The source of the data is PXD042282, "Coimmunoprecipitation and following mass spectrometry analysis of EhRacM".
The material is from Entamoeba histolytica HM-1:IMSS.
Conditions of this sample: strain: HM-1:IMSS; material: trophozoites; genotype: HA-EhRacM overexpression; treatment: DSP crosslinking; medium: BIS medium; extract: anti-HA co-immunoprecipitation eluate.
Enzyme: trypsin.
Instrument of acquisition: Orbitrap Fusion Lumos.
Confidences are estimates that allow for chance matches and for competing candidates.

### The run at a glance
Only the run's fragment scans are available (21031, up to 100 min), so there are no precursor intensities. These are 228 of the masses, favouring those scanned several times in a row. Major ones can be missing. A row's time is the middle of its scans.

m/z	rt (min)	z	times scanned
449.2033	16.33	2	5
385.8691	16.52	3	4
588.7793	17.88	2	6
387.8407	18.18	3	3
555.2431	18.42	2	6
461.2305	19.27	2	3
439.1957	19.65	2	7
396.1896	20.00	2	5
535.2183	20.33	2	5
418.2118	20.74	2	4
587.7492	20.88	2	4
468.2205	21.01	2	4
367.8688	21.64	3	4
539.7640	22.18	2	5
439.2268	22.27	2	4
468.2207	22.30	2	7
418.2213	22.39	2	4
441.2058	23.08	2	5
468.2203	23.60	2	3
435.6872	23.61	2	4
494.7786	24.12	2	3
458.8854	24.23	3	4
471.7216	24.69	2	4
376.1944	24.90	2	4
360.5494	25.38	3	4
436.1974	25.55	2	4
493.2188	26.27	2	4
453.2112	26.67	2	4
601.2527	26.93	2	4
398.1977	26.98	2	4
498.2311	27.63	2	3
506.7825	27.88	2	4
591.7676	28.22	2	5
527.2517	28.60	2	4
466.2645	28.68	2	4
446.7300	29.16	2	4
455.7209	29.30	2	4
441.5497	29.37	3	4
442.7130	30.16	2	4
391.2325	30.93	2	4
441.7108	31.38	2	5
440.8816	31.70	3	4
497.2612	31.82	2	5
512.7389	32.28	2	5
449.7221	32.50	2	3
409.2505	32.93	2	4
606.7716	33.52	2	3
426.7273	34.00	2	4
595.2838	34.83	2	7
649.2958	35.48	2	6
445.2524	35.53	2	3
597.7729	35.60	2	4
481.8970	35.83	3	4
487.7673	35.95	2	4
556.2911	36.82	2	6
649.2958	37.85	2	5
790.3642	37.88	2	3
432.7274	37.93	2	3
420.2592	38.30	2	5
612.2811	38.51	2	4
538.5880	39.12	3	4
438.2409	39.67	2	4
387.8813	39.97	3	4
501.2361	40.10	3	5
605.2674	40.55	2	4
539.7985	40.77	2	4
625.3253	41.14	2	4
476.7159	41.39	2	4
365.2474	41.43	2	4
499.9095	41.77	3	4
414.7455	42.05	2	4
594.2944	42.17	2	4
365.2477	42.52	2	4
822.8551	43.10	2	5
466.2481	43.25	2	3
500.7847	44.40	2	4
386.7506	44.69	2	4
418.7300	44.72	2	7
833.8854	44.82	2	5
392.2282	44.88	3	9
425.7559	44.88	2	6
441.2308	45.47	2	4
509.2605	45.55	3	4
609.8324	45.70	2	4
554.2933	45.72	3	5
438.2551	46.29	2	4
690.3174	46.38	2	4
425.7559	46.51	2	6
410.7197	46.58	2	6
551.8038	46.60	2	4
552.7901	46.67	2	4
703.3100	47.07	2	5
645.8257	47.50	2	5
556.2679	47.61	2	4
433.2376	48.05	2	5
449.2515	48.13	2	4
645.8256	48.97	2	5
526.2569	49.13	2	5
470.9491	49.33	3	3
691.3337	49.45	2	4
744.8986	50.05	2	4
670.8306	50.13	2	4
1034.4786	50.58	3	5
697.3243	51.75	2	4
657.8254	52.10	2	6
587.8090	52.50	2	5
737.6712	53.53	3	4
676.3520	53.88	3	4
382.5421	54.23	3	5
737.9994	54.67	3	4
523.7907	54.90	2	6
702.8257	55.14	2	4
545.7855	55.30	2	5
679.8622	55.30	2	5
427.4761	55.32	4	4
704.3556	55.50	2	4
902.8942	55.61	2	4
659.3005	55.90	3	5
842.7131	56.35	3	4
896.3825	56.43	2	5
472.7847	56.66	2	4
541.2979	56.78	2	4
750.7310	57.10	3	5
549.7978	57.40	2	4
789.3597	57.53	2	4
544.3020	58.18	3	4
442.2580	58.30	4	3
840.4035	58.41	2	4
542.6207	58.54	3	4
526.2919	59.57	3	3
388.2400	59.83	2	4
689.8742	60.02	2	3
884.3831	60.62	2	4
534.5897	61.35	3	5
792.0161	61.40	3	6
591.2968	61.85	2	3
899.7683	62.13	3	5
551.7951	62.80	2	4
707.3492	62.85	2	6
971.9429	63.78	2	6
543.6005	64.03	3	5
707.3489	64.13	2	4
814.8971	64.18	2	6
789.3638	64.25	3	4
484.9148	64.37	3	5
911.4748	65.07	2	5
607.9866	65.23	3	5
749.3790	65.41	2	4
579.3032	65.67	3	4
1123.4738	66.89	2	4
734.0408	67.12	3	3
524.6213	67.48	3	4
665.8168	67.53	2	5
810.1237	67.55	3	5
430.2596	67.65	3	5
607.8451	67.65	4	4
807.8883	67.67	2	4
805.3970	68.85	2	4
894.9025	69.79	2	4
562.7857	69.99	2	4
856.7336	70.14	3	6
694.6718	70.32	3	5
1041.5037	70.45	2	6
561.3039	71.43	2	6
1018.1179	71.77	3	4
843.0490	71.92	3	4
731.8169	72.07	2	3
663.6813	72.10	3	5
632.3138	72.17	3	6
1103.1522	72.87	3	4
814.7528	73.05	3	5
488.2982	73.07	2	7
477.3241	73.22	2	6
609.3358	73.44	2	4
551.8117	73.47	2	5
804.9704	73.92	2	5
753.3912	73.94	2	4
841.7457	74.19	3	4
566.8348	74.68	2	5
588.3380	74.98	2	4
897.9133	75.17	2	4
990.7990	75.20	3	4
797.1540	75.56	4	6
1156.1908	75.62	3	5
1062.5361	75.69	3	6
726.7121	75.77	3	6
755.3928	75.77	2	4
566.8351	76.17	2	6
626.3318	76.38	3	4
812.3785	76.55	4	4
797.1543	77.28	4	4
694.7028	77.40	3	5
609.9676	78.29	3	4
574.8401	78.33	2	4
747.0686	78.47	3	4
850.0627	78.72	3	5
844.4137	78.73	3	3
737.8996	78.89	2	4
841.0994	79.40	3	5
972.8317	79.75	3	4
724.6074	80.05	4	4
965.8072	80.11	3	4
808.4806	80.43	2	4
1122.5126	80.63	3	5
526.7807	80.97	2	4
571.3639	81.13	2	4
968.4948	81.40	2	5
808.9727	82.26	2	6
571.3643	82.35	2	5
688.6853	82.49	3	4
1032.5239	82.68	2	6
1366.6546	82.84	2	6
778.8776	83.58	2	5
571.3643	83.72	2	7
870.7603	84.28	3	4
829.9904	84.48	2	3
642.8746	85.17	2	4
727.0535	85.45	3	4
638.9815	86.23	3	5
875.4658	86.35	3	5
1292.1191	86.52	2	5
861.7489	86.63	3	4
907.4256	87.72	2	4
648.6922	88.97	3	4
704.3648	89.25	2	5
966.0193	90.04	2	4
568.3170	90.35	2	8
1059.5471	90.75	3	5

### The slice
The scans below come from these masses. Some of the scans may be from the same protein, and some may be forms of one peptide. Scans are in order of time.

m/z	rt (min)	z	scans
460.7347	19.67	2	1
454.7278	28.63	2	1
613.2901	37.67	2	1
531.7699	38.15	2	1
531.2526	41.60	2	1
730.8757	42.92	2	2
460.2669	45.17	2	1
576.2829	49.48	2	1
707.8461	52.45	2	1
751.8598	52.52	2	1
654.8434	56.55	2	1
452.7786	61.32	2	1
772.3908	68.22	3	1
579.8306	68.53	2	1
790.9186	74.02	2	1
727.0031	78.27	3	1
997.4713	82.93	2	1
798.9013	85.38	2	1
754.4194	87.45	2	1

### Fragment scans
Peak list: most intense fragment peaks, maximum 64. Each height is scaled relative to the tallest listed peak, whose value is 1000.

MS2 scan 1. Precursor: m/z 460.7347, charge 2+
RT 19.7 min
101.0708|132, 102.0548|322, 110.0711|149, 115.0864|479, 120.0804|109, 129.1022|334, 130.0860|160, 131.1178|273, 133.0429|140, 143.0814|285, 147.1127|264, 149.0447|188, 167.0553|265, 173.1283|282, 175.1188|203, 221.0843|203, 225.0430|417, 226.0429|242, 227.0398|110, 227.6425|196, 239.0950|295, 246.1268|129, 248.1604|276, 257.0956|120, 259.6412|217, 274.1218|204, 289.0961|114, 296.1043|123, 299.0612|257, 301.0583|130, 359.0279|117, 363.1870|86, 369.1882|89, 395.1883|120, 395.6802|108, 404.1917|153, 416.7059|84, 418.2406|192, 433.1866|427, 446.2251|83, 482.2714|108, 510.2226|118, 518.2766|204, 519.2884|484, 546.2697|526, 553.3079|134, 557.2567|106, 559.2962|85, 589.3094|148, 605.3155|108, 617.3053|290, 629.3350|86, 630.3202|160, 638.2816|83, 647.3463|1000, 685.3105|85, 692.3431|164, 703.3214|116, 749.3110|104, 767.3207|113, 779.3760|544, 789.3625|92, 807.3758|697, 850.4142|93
Sequence: IC(+57.02)QTSGVR
Probability correct: 0.99
Protein: V-type proton ATPase subunit a (EHI_074020, C4M2Z1)
Fragment annotation: {"y1": 175.1188, "y4": 418.2406, "y5": 519.2884, "y6": 647.3463, "y7": 807.3758, "y7²⁺": 404.1917, "b2": 274.1218, "y6-H2O": 629.3350, "y6-NH3": 630.3202, "y7-H2O": 789.3625, "y7-H2O²⁺": 395.1883, "y7-NH3²⁺": 395.6802, "a2": 246.1268, "immonium Q": 101.0708, "immonium C(cam)": 133.0429}
Further peaks fit a co-eluting peptide: AASSSELEK (2+, m/z 461.23): b2 143.0814, y1 147.1127, y5 605.3155, y6 692.3431, y7 779.3760, y8 850.4142

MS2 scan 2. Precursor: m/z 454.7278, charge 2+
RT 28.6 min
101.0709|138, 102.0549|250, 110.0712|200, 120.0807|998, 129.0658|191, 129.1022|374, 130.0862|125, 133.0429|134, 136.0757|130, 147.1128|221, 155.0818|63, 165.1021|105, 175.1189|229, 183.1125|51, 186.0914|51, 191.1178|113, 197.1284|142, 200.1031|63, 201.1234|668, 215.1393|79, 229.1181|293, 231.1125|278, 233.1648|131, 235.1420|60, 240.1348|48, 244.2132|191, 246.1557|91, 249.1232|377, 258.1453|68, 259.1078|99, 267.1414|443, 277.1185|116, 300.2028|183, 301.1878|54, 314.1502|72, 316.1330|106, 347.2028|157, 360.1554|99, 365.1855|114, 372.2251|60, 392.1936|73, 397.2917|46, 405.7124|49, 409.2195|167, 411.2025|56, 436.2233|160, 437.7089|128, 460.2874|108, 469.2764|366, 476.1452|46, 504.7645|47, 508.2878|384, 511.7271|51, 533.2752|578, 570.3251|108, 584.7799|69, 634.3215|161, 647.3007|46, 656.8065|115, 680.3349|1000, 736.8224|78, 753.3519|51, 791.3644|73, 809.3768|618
Sequence: VEGDVYAR
Probability correct: 0.99
Protein: V-type proton ATPase subunit a (EHI_074020, C4M2Z1)
Fragment annotation: {"y1": 175.1189, "y2": 246.1557, "y3": 409.2195, "y4": 508.2878, "y6": 680.3349, "y7": 809.3768, "b2": 229.1181, "y3-NH3": 392.1936, "y7-H2O": 791.3644, "a2": 201.1234, "a3": 258.1453, "immonium E": 102.0549, "immonium Y": 136.0757}
Further peaks fit a co-eluting peptide: EFTPAM(+15.99)AK (2+, m/z 455.72): y1 147.1128, b2 277.1185, y3 365.1855, y4 436.2233, y5 533.2752, y6 634.3215

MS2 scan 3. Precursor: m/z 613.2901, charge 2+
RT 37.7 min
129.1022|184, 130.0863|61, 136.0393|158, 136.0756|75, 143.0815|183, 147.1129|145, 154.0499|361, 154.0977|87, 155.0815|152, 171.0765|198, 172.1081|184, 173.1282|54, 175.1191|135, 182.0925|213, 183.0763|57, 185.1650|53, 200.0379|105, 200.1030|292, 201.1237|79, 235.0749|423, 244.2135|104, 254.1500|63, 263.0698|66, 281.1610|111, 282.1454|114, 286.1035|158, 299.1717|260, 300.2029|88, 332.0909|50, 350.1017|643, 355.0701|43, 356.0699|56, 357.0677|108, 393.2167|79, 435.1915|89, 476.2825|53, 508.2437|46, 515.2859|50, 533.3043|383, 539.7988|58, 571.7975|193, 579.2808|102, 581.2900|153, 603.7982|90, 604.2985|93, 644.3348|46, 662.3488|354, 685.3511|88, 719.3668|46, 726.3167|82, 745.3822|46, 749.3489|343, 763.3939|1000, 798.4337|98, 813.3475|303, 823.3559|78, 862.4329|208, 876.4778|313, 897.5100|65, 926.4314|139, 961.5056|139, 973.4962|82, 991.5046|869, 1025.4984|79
Sequence: SM(+15.99)DLTEGSTLR
Probability correct: 0.99
Protein: V-type proton ATPase subunit a (EHI_074020, C4M2Z1)
Fragment annotation: {"y1": 175.1191, "y4": 476.2825, "y5": 533.3043, "y6": 662.3488, "y7": 763.3939, "y8": 876.4778, "y9": 991.5046, "b2": 235.0749, "b3": 350.1017, "y6-H2O": 644.3348, "y7-H2O": 745.3822, "y9-H2O": 973.4962, "b2-CH4SO": 171.0765, "b3-CH4SO": 286.1035, "b3-H2O": 332.0909, "precursor-CH4SO²⁺": 581.2900, "int. M(+15.99)D": 263.0698}
Further peaks fit a co-eluting peptide: QAVLSM(+15.99)ADM(+15.99)VK (2+, m/z 612.80): y1 147.1129, b2 200.1030, b3 299.1717, y3 393.2167, y4 508.2437, y5 579.2808, y6 726.3167, y7 813.3475, y8 926.4314, y9 1025.4984

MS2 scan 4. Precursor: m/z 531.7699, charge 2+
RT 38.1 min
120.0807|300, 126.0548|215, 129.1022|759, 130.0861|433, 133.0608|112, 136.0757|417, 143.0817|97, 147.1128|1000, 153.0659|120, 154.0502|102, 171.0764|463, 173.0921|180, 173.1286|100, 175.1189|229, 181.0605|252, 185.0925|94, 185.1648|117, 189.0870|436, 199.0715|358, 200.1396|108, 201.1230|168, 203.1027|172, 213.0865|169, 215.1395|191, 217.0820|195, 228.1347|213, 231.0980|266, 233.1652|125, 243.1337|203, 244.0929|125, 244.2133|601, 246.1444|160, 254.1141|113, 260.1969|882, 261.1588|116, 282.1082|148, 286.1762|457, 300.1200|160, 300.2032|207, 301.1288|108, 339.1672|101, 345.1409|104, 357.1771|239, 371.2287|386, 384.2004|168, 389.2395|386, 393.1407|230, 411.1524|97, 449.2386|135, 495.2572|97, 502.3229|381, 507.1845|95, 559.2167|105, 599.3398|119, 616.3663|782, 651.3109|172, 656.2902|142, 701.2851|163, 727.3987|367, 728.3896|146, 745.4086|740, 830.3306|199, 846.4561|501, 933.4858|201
Sequence: ESTENLELK
Probability correct: 0.99
Protein: V-type proton ATPase subunit a (EHI_074020, C4M2Z1)
Fragment annotation: {"y1": 147.1128, "y2": 260.1969, "y3": 389.2395, "y4": 502.3229, "y5": 616.3663, "y6": 745.4086, "y7": 846.4561, "y8": 933.4858, "b2": 217.0820, "y1-H2O": 129.1022, "y1-NH3": 130.0861, "y3-H2O": 371.2287, "y5-NH3": 599.3398, "y6-H2O": 727.3987, "y6-NH3": 728.3896, "b2-H2O": 199.0715, "b3-H2O": 300.1200, "b6-H2O": 656.2902, "a2": 189.0870, "int. NL-CO": 200.1396, "int. TE-CO": 203.1027, "int. TE-H2O": 213.0865, "int. LE-CO": 215.1395, "int. NL": 228.1347, "int. TE": 231.0980, "int. LE": 243.1337, "int. EN": 244.0929, "int. ENL-H2O": 339.1672, "int. TEN": 345.1409, "int. ENL": 357.1771}

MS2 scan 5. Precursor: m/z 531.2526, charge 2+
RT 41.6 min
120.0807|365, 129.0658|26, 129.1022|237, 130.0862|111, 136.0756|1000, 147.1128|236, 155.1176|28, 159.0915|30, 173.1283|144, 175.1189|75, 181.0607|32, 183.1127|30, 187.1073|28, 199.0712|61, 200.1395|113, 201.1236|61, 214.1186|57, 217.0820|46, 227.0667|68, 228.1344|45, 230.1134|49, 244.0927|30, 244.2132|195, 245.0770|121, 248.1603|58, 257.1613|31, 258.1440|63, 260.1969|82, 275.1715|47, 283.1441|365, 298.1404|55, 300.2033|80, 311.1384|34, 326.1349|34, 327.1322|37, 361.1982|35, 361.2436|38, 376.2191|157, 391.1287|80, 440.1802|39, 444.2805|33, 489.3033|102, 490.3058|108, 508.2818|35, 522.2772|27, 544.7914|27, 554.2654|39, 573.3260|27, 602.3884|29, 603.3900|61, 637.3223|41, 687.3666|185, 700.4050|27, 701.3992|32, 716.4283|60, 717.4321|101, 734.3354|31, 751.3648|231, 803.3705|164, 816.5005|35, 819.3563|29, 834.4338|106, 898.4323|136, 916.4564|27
Sequence: YFNEM(+15.99)ITK
Probability correct: 0.99
Protein: V-type proton ATPase subunit a (EHI_074020, C4M2Z1)
Fragment annotation: {"y1": 147.1128, "y2": 248.1603, "y3": 361.2436, "y4": 508.2818, "y5": 637.3223, "y6": 751.3648, "y7": 898.4323, "b2": 311.1384, "y1-H2O": 129.1022, "y1-NH3": 130.0862, "y4-CH4SO": 444.2805, "y5-CH4SO": 573.3260, "y6-CH4SO": 687.3666, "y6-NH3": 734.3354, "y7-CH4SO": 834.4338, "a2": 283.1441, "int. NE": 244.0927, "int. NEM(+15.99)": 391.1287, "immonium F": 120.0807, "immonium Y": 136.0756}
Further peaks fit a co-eluting peptide: EDVNIITQK (2+, m/z 530.29): b2 245.0770, y2 275.1715, y3 376.2191, y4 489.3033, y5 602.3884, y6 716.4283

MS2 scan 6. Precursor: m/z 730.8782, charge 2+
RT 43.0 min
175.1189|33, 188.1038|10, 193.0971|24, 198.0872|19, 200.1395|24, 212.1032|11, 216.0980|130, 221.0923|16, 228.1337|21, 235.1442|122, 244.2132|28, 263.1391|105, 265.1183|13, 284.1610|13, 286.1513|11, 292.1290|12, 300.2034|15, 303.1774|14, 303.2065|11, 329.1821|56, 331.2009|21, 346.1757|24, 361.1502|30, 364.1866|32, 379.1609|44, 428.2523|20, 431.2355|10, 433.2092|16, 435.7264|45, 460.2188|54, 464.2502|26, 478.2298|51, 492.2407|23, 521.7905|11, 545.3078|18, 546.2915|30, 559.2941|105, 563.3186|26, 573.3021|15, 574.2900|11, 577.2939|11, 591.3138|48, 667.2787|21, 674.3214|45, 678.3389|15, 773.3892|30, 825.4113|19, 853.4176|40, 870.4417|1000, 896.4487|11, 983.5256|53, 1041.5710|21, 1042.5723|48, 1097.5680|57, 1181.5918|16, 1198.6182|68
Sequence: VYTNIPVDQQQR
Probability correct: 0.99
Protein: V-type proton ATPase subunit a (EHI_074020, C4M2Z1)
Fragment annotation: {"y1": 175.1189, "y2": 303.1774, "y3": 431.2355, "y4": 559.2941, "y5": 674.3214, "y6": 773.3892, "y7": 870.4417, "y7²⁺": 435.7264, "y8": 983.5256, "y9": 1097.5680, "y10": 1198.6182, "b2": 263.1391, "b3": 364.1866, "b4": 478.2298, "b5": 591.3138, "y2-NH3": 286.1513, "y7-NH3": 853.4176, "y10-NH3": 1181.5918, "b3-H2O": 346.1757, "b4-H2O": 460.2188, "b5-H2O": 573.3021, "b5-NH3": 574.2900, "a2": 235.1442, "a5": 563.3186, "int. TN-CO": 188.1038, "int. TN-H2O": 198.0872, "int. NI-CO": 200.1395, "int. TN": 216.0980, "int. NI": 228.1337, "int. YT": 265.1183, "int. TNI": 329.1821, "int. YTN-H2O": 361.1502, "int. YTN": 379.1609}

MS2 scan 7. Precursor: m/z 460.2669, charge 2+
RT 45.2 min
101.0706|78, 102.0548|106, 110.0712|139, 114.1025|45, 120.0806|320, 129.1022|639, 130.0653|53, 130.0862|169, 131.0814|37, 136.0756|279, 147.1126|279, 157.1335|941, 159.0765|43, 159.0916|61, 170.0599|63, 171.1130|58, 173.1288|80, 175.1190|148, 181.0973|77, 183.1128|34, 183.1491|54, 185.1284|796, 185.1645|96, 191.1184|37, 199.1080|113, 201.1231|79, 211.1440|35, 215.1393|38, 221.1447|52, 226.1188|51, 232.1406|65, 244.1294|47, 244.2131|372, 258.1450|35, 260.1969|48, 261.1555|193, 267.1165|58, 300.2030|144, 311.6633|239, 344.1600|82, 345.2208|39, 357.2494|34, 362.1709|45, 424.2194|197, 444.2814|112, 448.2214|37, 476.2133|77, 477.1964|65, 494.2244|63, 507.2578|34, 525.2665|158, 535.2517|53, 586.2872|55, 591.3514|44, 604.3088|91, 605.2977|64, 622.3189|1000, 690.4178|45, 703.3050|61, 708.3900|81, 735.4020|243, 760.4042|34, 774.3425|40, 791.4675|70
Sequence: AIIPTYNK
Probability correct: 0.99
Protein: V-type proton ATPase subunit a (EHI_074020, C4M2Z1)
Fragment annotation: {"y1": 147.1126, "y2": 261.1555, "y3": 424.2194, "y4": 525.2665, "y5": 622.3189, "y5²⁺": 311.6633, "y6": 735.4020, "b2": 185.1284, "y1-H2O": 129.1022, "y1-NH3": 130.0862, "y2-NH3": 244.1294, "y4-H2O": 507.2578, "y5-H2O": 604.3088, "y5-NH3": 605.2977, "a2": 157.1335, "int. PT-CO": 171.1130, "int. PT-H2O": 181.0973, "int. IP-CO": 183.1491, "int. PT": 199.1080, "int. IP": 211.1440, "int. PTY-H2O": 344.1600, "int. PTY": 362.1709, "int. PTYN": 476.2133, "immonium Y": 136.0756}

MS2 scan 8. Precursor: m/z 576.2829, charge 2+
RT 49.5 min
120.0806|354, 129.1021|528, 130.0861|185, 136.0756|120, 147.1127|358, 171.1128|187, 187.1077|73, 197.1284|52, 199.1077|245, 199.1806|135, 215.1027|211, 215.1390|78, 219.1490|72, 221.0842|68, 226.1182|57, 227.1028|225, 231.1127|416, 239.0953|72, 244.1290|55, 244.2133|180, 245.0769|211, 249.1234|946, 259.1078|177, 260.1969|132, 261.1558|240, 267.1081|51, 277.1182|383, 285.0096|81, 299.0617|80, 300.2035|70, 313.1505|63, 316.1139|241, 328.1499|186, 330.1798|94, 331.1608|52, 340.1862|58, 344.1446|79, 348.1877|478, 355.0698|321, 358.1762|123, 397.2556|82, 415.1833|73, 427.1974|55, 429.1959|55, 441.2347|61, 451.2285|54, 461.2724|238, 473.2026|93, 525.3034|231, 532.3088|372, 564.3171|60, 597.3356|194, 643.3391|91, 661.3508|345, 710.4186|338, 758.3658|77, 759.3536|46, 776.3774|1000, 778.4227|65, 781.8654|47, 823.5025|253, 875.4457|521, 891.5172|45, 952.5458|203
Sequence: EFVDEALSNK
Probability correct: 0.99
Protein: V-type proton ATPase subunit a (EHI_074020, C4M2Z1)
Fragment annotation: {"y1": 147.1127, "y2": 261.1558, "y3": 348.1877, "y4": 461.2724, "y5": 532.3088, "y6": 661.3508, "y7": 776.3774, "y8": 875.4457, "b2": 277.1182, "y1-H2O": 129.1021, "y1-NH3": 130.0861, "y2-NH3": 244.1290, "y3-H2O": 330.1798, "y3-NH3": 331.1608, "y6-H2O": 643.3391, "y7-H2O": 758.3658, "y7-NH3": 759.3536, "b2-H2O": 259.1078, "b3-H2O": 358.1762, "b4-H2O": 473.2026, "a2": 249.1234, "int. VD-CO": 187.1077, "int. VD": 215.1027, "int. DE": 245.0769, "int. DEA": 316.1139, "int. VDE": 344.1446, "int. VDEA": 415.1833, "int. DEAL": 429.1959, "immonium F": 120.0806}
Further peaks fit a co-eluting peptide: TPEILAEHLK (2+, m/z 575.83): b2 199.1077, y2 260.1969, b3 328.1499, y3 397.2556, b4 441.2347, y5 597.3356, y6 710.4186, y7 823.5025, y8 952.5458

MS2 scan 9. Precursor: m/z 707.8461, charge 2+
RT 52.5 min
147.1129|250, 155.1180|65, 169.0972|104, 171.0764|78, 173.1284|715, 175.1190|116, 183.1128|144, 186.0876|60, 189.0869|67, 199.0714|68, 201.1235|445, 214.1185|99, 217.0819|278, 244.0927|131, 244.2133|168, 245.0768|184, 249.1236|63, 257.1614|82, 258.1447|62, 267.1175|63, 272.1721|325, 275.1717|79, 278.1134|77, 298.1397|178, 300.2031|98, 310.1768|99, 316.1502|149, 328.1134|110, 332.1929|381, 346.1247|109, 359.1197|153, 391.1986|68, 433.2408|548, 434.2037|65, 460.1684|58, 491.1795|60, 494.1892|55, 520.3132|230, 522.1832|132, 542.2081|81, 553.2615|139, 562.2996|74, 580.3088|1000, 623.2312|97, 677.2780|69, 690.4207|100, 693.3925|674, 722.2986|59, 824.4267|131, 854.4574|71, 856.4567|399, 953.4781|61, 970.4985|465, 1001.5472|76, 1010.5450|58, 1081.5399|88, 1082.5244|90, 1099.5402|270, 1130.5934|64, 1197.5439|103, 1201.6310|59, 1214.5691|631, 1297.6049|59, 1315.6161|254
Sequence: VTDENYIFTGQK
Probability correct: 0.99
Protein: V-type proton ATPase subunit a (EHI_074020, C4M2Z1)
Fragment annotation: {"y1": 147.1129, "y2": 275.1717, "y3": 332.1929, "y4": 433.2408, "y5": 580.3088, "y6": 693.3925, "y7": 856.4567, "y8": 970.4985, "y9": 1099.5402, "y10": 1214.5691, "y11": 1315.6161, "b2": 201.1235, "b3": 316.1502, "b6": 722.2986, "y2-H2O": 257.1614, "y2-NH3": 258.1447, "y5-H2O": 562.2996, "y8-NH3": 953.4781, "y9-H2O": 1081.5399, "y9-NH3": 1082.5244, "y10-NH3": 1197.5439, "y11-H2O": 1297.6049, "b2-H2O": 183.1128, "b3-H2O": 298.1397, "b5-NH3": 542.2081, "a2": 173.1284, "int. GQ": 186.0876, "int. TD-CO": 189.0869, "int. TD-H2O": 199.0714, "int. TD": 217.0819, "int. EN": 244.0927, "int. DE": 245.0768, "int. FT": 249.1236, "int. NY": 278.1134, "int. TDE-H2O": 328.1134, "int. TDE": 346.1247, "int. DEN": 359.1197, "int. NYI": 391.1986, "int. FTGQ": 434.2037, "int. TDEN": 460.1684, "int. DENY": 522.1832}

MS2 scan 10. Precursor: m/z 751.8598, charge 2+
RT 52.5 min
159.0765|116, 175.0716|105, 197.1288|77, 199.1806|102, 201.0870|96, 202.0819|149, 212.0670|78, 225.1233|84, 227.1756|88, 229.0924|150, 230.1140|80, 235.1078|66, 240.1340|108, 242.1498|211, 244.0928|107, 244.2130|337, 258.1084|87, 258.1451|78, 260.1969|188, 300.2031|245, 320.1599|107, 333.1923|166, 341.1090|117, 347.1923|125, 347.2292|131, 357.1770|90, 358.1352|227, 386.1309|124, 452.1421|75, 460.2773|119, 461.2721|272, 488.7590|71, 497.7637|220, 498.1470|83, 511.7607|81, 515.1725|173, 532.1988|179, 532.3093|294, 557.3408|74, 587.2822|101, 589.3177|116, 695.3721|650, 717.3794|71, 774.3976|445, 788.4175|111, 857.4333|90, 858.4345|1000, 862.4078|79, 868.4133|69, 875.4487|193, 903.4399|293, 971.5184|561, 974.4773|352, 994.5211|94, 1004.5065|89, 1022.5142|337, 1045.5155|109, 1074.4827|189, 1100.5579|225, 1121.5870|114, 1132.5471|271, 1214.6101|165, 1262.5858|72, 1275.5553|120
Sequence: SSNNELYYANSLK
Probability correct: 0.99
Protein: V-type proton ATPase subunit a (EHI_074020, C4M2Z1)
Fragment annotation: {"y2": 260.1969, "y3": 347.2292, "y4": 461.2721, "y5": 532.3093, "y6": 695.3721, "y7": 858.4345, "y8": 971.5184, "y9": 1100.5579, "y10": 1214.6101, "b2": 175.0716, "b5": 532.1988, "b4-NH3": 386.1309, "b5-NH3": 515.1725, "int. NEL": 357.1770, "int. NNE": 358.1352}

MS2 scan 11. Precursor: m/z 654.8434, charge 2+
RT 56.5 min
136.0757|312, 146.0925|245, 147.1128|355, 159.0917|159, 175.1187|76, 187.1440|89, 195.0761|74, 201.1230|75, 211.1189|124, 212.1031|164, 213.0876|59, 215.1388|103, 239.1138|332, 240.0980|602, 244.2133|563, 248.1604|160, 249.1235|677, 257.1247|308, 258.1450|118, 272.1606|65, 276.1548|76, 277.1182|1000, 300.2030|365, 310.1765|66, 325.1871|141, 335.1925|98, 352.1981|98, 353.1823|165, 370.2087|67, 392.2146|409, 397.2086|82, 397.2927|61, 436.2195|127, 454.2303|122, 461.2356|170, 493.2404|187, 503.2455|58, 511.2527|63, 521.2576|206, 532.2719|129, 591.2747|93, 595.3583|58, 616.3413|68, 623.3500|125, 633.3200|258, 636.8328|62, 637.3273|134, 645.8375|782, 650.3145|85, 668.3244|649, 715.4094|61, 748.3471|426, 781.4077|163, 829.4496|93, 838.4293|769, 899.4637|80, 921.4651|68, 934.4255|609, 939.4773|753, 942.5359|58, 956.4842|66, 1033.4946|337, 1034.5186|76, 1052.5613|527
Sequence: QQLTGIFEGSTK
Probability correct: 0.99
Protein: V-type proton ATPase subunit a (EHI_074020, C4M2Z1)
Fragment annotation: {"y1": 147.1128, "y2": 248.1604, "y3": 335.1925, "y4": 392.2146, "y5": 521.2576, "y6": 668.3244, "y7": 781.4077, "y8": 838.4293, "y9": 939.4773, "y10": 1052.5613, "b2": 257.1247, "b3": 370.2087, "y5-H2O": 503.2455, "y6-H2O": 650.3145, "y9-H2O": 921.4651, "y9-H2O²⁺": 461.2356, "b2-H2O": 239.1138, "b2-NH3": 240.0980, "b3-H2O": 352.1981, "b3-NH3": 353.1823, "b4-NH3": 454.2303, "b5-NH3": 511.2527, "b6-H2O": 623.3500, "b8-H2O": 899.4637, "b9-H2O": 956.4842, "precursor-H2O²⁺": 645.8375, "int. LT-CO": 187.1440, "int. LT": 215.1388, "int. LTG": 272.1606}
Further peaks fit a co-eluting peptide: FEVWDTAGQEK (2+, m/z 655.31): y2 276.1548, b2 277.1182, y5 532.2719, y6 633.3200, y7 748.3471, y8 934.4255, y9 1033.4946

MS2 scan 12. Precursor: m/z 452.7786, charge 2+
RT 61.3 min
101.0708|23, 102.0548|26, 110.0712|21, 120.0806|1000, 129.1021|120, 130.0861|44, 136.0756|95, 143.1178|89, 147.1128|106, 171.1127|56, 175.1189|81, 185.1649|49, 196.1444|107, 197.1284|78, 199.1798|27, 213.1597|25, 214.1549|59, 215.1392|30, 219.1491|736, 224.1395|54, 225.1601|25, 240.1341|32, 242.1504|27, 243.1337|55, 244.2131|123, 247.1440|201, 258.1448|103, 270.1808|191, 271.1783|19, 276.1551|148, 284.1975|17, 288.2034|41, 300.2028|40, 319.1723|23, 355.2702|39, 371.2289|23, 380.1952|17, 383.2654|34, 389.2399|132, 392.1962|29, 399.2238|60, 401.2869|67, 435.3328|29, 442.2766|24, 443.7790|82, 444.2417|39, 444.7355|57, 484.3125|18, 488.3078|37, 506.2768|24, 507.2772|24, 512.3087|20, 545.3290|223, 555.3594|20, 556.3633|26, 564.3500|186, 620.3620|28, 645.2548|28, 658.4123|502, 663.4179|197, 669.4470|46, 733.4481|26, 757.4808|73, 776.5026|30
Sequence: FVIGVIEK
Probability correct: 0.99
Protein: V-type proton ATPase subunit a (EHI_074020, C4M2Z1)
Fragment annotation: {"y1": 147.1128, "y2": 276.1551, "y3": 389.2399, "y4": 488.3078, "y5": 545.3290, "y6": 658.4123, "y7": 757.4808, "b2": 247.1440, "y1-H2O": 129.1021, "y1-NH3": 130.0861, "y2-H2O": 258.1448, "y3-H2O": 371.2289, "a2": 219.1491, "int. IG-CO": 143.1178, "int. IG": 171.1127, "int. VI-CO": 185.1649, "int. VI": 213.1597, "int. IE-CO": 215.1392, "int. IE": 243.1337, "int. VIG": 270.1808, "int. IGVI": 383.2654, "int. GVIE": 399.2238, "immonium E": 102.0548, "immonium F": 120.0806}

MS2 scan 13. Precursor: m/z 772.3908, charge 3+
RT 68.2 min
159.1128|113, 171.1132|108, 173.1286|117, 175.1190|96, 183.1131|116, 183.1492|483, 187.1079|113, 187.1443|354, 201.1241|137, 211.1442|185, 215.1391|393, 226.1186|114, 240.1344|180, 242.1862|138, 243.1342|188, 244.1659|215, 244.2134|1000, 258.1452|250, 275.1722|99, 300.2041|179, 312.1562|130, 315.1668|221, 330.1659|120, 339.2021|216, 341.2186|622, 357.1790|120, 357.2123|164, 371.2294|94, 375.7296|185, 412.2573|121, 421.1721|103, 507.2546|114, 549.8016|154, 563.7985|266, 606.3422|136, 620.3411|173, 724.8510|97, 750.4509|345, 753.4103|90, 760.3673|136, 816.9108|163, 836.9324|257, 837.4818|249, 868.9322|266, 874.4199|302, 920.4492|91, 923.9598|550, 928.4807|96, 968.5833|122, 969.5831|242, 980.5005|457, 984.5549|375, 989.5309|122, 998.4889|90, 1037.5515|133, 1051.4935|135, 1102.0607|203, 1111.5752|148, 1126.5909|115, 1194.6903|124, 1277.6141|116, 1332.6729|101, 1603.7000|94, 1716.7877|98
Sequence: LSELDQNSM(+15.99)SPIFSPIQAPPK
Probability correct: 0.90
Protein: V-type proton ATPase subunit a (EHI_074020, C4M2Z1)
Fragment annotation: {"y2": 244.1659, "y3": 341.2186, "y3²⁺": 171.1132, "y4": 412.2573, "y7": 750.4509, "y7²⁺": 375.7296, "y8": 837.4818, "y9": 984.5549, "y11": 1194.6903, "b2": 201.1241, "b3": 330.1659, "b2-H2O": 183.1131, "b3-H2O": 312.1562, "a2": 173.1286, "int. PIQ": 339.2021, "int. LDQ": 357.1790}

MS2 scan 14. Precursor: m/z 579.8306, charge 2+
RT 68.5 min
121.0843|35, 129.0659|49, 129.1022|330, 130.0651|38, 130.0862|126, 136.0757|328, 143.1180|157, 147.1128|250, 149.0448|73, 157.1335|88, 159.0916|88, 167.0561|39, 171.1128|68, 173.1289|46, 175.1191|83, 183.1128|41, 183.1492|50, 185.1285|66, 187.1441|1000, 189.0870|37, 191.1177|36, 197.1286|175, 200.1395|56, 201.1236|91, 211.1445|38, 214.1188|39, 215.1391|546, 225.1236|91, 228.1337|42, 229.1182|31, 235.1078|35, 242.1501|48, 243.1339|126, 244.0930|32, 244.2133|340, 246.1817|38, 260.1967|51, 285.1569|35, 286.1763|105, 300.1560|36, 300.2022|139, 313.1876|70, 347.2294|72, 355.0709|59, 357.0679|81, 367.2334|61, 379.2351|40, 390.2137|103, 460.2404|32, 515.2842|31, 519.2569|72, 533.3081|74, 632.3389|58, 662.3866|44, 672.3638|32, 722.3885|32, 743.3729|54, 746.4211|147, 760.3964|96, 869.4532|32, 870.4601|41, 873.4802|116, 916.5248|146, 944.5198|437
Sequence: TIALQIEGWK
Probability correct: 0.99
Protein: V-type proton ATPase subunit a (EHI_074020, C4M2Z1)
Fragment annotation: {"y1": 147.1128, "y3": 390.2137, "y4": 519.2569, "y5": 632.3389, "y6": 760.3964, "y7": 873.4802, "y8": 944.5198, "b2": 215.1391, "b3": 286.1763, "y1-H2O": 129.1022, "y1-NH3": 130.0862, "y6-NH3": 743.3729, "b2-H2O": 197.1286, "a2": 187.1441, "int. IA-CO": 157.1335, "int. IA": 185.1285, "int. IE-H2O": 225.1236, "int. LQ": 242.1501, "int. IE": 243.1339, "int. IEG": 300.1560, "int. ALQ": 313.1876, "immonium W": 159.0916}

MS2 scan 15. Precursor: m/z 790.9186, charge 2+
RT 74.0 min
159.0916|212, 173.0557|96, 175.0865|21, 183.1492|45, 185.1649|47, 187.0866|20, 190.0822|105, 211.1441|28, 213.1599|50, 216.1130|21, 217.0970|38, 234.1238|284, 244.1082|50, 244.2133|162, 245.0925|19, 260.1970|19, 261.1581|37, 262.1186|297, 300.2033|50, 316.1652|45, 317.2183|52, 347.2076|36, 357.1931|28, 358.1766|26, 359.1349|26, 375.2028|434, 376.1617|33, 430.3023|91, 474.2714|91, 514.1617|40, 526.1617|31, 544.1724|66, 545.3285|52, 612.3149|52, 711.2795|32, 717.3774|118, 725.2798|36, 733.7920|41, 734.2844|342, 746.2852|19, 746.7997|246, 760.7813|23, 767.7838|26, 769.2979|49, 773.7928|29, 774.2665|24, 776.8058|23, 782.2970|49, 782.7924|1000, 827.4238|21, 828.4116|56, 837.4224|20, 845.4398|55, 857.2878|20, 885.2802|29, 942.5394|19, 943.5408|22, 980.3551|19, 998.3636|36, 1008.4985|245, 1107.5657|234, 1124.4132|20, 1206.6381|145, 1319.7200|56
Sequence: NFLVVYQGDDLGLK
Probability correct: 0.99
Protein: V-type proton ATPase subunit a (EHI_074020, C4M2Z1)
Fragment annotation: {"y2": 260.1970, "y3": 317.2183, "y4": 430.3023, "y5": 545.3285, "y7": 717.3774, "y8": 845.4398, "y9": 1008.4985, "y10": 1107.5657, "y11": 1206.6381, "y12": 1319.7200, "b2": 262.1186, "b3": 375.2028, "b4": 474.2714, "y8-H2O": 827.4238, "y8-NH3": 828.4116, "b2-H2O": 244.1082, "b2-NH3": 245.0925, "b3-H2O": 357.1931, "b3-NH3": 358.1766, "a2": 234.1238, "a3": 347.2076, "int. GD": 173.0557, "int. LV-CO": 185.1649, "int. LV": 213.1599, "int. FL": 261.1581}

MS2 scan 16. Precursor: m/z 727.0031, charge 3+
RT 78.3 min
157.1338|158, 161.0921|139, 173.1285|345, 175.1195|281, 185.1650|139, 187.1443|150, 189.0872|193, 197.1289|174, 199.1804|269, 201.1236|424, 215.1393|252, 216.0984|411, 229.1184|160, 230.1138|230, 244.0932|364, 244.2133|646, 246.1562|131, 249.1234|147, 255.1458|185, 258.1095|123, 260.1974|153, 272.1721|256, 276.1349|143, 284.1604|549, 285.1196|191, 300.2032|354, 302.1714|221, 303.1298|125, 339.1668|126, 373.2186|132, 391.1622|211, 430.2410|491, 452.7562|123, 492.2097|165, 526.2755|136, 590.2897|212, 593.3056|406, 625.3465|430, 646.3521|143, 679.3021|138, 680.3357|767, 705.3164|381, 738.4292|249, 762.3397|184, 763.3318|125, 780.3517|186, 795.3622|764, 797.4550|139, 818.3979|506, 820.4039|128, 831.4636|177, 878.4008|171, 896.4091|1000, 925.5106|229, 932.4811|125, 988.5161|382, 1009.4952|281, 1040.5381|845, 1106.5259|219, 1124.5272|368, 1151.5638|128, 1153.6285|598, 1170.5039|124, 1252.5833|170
Sequence: TNSFTQTFQDLTDSYGTPR
Probability correct: 0.99
Protein: V-type proton ATPase subunit a (EHI_074020, C4M2Z1)
Fragment annotation: {"y1": 175.1195, "y2": 272.1721, "y3": 373.2186, "y4": 430.2410, "y5": 593.3056, "y6": 680.3357, "y7": 795.3622, "y8": 896.4091, "y9": 1009.4952, "y10": 1124.5272, "y11": 1252.5833, "b2": 216.0984, "b3": 303.1298, "b6": 679.3021, "b7": 780.3517, "b10": 1170.5039, "y2-NH3": 255.1458, "y8-H2O": 878.4008, "b3-H2O": 285.1196, "b7-H2O": 762.3397, "b7-NH3": 763.3318, "int. FQD": 391.1622, "int. TFQD": 492.2097}

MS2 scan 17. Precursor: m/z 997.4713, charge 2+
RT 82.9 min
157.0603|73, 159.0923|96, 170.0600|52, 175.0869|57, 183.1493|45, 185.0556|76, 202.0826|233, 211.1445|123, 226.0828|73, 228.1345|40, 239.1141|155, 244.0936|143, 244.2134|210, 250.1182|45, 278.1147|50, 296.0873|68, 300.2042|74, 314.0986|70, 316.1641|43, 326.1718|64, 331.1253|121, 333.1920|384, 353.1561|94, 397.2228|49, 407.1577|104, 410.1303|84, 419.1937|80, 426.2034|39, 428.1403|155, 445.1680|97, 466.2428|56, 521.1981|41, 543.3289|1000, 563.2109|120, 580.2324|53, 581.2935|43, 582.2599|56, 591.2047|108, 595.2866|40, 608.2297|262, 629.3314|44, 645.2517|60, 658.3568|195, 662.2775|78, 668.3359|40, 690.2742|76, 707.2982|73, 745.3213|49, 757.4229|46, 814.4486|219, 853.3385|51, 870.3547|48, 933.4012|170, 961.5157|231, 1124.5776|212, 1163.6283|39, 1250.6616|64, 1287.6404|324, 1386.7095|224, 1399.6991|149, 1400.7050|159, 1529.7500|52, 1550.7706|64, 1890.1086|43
Sequence: SNENYVYYFGVDPIWK
Probability correct: 0.99
Protein: V-type proton ATPase subunit a (EHI_074020, C4M2Z1)
Fragment annotation: {"y2": 333.1920, "y4": 543.3289, "y5": 658.3568, "y6": 757.4229, "y7": 814.4486, "y8": 961.5157, "y9": 1124.5776, "y10": 1287.6404, "y11": 1386.7095, "b2": 202.0826, "b3": 331.1253, "b4": 445.1680, "b5": 608.2297, "b6": 707.2982, "b7": 870.3547, "y2-NH3": 316.1641, "b2-NH3": 185.0556, "b3-NH3": 314.0986, "b4-NH3": 428.1403, "b5-NH3": 591.2047, "b6-NH3": 690.2742, "b7-NH3": 853.3385, "a5": 580.2324, "int. PI-CO": 183.1493, "int. PI": 211.1445, "int. NE-H2O": 226.0828, "int. NE": 244.0936, "int. NY-CO": 250.1182, "int. NY": 278.1147, "int. DPI": 326.1718, "int. PIW": 397.2228, "int. ENY": 407.1577, "int. FGVD": 419.1937, "int. YVY": 426.2034, "int. NENY": 521.1981, "immonium W": 159.0923}

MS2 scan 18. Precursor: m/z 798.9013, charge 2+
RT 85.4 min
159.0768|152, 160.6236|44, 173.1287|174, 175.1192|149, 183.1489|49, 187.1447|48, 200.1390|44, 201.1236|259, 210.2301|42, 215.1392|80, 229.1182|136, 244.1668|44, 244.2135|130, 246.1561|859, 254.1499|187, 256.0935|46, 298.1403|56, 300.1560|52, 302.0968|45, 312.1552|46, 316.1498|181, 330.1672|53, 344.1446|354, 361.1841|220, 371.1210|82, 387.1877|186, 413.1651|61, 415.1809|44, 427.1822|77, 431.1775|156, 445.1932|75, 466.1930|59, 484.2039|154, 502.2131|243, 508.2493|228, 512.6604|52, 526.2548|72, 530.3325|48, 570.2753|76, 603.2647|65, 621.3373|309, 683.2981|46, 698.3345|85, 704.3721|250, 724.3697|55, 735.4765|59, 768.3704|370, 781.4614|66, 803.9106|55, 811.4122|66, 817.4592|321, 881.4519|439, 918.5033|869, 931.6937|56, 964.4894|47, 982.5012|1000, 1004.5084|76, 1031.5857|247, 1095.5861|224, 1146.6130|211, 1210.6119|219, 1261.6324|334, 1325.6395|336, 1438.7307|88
Sequence: ASLDDITLM(+15.99)LFDAR
Probability correct: 0.99
Protein: V-type proton ATPase subunit a (EHI_074020, C4M2Z1)
Fragment annotation: {"y1": 175.1192, "y2": 246.1561, "y3": 361.1841, "y4": 508.2493, "y5": 621.3373, "y6": 768.3704, "y7": 881.4519, "y8": 982.5012, "y9": 1095.5861, "y10": 1210.6119, "y11": 1325.6395, "y12": 1438.7307, "b2": 159.0768, "b4": 387.1877, "b5": 502.2131, "y6-CH4SO": 704.3721, "y7-CH4SO": 817.4592, "y8-CH4SO": 918.5033, "y8-H2O": 964.4894, "y9-CH4SO": 1031.5857, "y10-CH4SO": 1146.6130, "b3-H2O": 254.1499, "b5-H2O": 484.2039, "b7-H2O": 698.3345, "b8-H2O": 811.4122, "a3": 244.1668, "int. SL-CO": 173.1287, "int. IT-CO": 187.1447, "int. SL": 201.1236, "int. IT": 215.1392, "int. LD": 229.1182, "int. SLD-H2O": 298.1403, "int. DIT-H2O": 312.1552, "int. SLD": 316.1498, "int. DIT": 330.1672, "int. LDD": 344.1446, "int. SLDD": 431.1775, "int. DDIT": 445.1932}

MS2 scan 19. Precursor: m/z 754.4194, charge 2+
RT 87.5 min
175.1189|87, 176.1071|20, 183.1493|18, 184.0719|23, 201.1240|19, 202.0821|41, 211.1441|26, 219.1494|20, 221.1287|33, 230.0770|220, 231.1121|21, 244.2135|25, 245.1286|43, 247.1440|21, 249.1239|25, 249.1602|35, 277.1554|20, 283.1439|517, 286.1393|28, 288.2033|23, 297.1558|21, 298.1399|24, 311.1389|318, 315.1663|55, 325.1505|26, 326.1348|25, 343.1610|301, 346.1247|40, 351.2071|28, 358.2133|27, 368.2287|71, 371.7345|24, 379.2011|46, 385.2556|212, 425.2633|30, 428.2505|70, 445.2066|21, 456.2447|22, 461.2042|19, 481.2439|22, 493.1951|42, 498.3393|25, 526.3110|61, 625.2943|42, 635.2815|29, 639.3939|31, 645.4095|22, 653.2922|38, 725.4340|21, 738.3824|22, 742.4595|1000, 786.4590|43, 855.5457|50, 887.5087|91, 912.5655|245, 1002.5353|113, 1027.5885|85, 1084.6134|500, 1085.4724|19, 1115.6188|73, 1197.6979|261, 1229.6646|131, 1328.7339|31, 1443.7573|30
Sequence: FYIGDGIPFIPLR
Probability correct: 0.99
Protein: V-type proton ATPase subunit a (EHI_074020, C4M2Z1)
Fragment annotation: {"y1": 175.1189, "y2": 288.2033, "y3": 385.2556, "y4": 498.3393, "y5": 645.4095, "y6": 742.4595, "y6²⁺": 371.7345, "y7": 855.5457, "y8": 912.5655, "y9": 1027.5885, "y10": 1084.6134, "y11": 1197.6979, "b2": 311.1389, "b4": 481.2439, "b6": 653.2922, "y3-NH3": 368.2287, "y6-NH3": 725.4340, "b6-H2O": 635.2815, "a2": 283.1439, "a6": 625.2943, "int. IP-CO": 183.1493, "int. IP": 211.1441, "int. PF": 245.1286, "int. YI-CO": 249.1602, "int. YI": 277.1554, "int. IGD": 286.1393, "int. IPF": 358.2133}
Further peaks fit a co-eluting peptide: NDLVFTEDVNLDTFLTHLR (3+, m/z 754.72): b2 230.0770, b3 343.1610, y3 425.2633, y4 526.3110, y5 639.3939, y6 786.4590, y7 887.5087, y8 1002.5353, y9 1115.6188, y10 1229.6646, y11 1328.7339, y12 1443.7573

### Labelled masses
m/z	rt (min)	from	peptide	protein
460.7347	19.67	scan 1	IC(+57.02)QTSGVR	V-type proton ATPase subunit a (C4M2Z1)
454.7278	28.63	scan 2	VEGDVYAR	V-type proton ATPase subunit a (C4M2Z1)
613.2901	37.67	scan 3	SM(+15.99)DLTEGSTLR	V-type proton ATPase subunit a (C4M2Z1)
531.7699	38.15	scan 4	ESTENLELK	V-type proton ATPase subunit a (C4M2Z1)
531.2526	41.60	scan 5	YFNEM(+15.99)ITK	V-type proton ATPase subunit a (C4M2Z1)
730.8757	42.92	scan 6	VYTNIPVDQQQR	V-type proton ATPase subunit a (C4M2Z1)
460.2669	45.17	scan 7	AIIPTYNK	V-type proton ATPase subunit a (C4M2Z1)
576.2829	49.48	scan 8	EFVDEALSNK	V-type proton ATPase subunit a (C4M2Z1)
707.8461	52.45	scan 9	VTDENYIFTGQK	V-type proton ATPase subunit a (C4M2Z1)
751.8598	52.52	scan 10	SSNNELYYANSLK	V-type proton ATPase subunit a (C4M2Z1)
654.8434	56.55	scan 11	QQLTGIFEGSTK	V-type proton ATPase subunit a (C4M2Z1)
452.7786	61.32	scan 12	FVIGVIEK	V-type proton ATPase subunit a (C4M2Z1)
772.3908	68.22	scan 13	LSELDQNSM(+15.99)SPIFSPIQAPPK	V-type proton ATPase subunit a (C4M2Z1)
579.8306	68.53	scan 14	TIALQIEGWK	V-type proton ATPase subunit a (C4M2Z1)
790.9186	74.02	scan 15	NFLVVYQGDDLGLK	V-type proton ATPase subunit a (C4M2Z1)
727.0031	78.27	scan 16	TNSFTQTFQDLTDSYGTPR	V-type proton ATPase subunit a (C4M2Z1)
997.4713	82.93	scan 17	SNENYVYYFGVDPIWK	V-type proton ATPase subunit a (C4M2Z1)
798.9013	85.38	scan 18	ASLDDITLM(+15.99)LFDAR	V-type proton ATPase subunit a (C4M2Z1)
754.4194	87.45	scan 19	FYIGDGIPFIPLR	V-type proton ATPase subunit a (C4M2Z1)

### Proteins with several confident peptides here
- Scans 1, 2, 3, 4, 5, 6, 7, 8, 9, 10, 11, 12, 13, 14, 15, 16, 17, 18 and 19: 19 peptides of V-type proton ATPase subunit a (EHI_074020, C4M2Z1). These scans cover residues 67-74, 98-106, 158-165, 187-211, 215-234, 236-257, 265-274, 316-363, 411-424, 459-495, 578-589 and 781-793 of its 803 residues.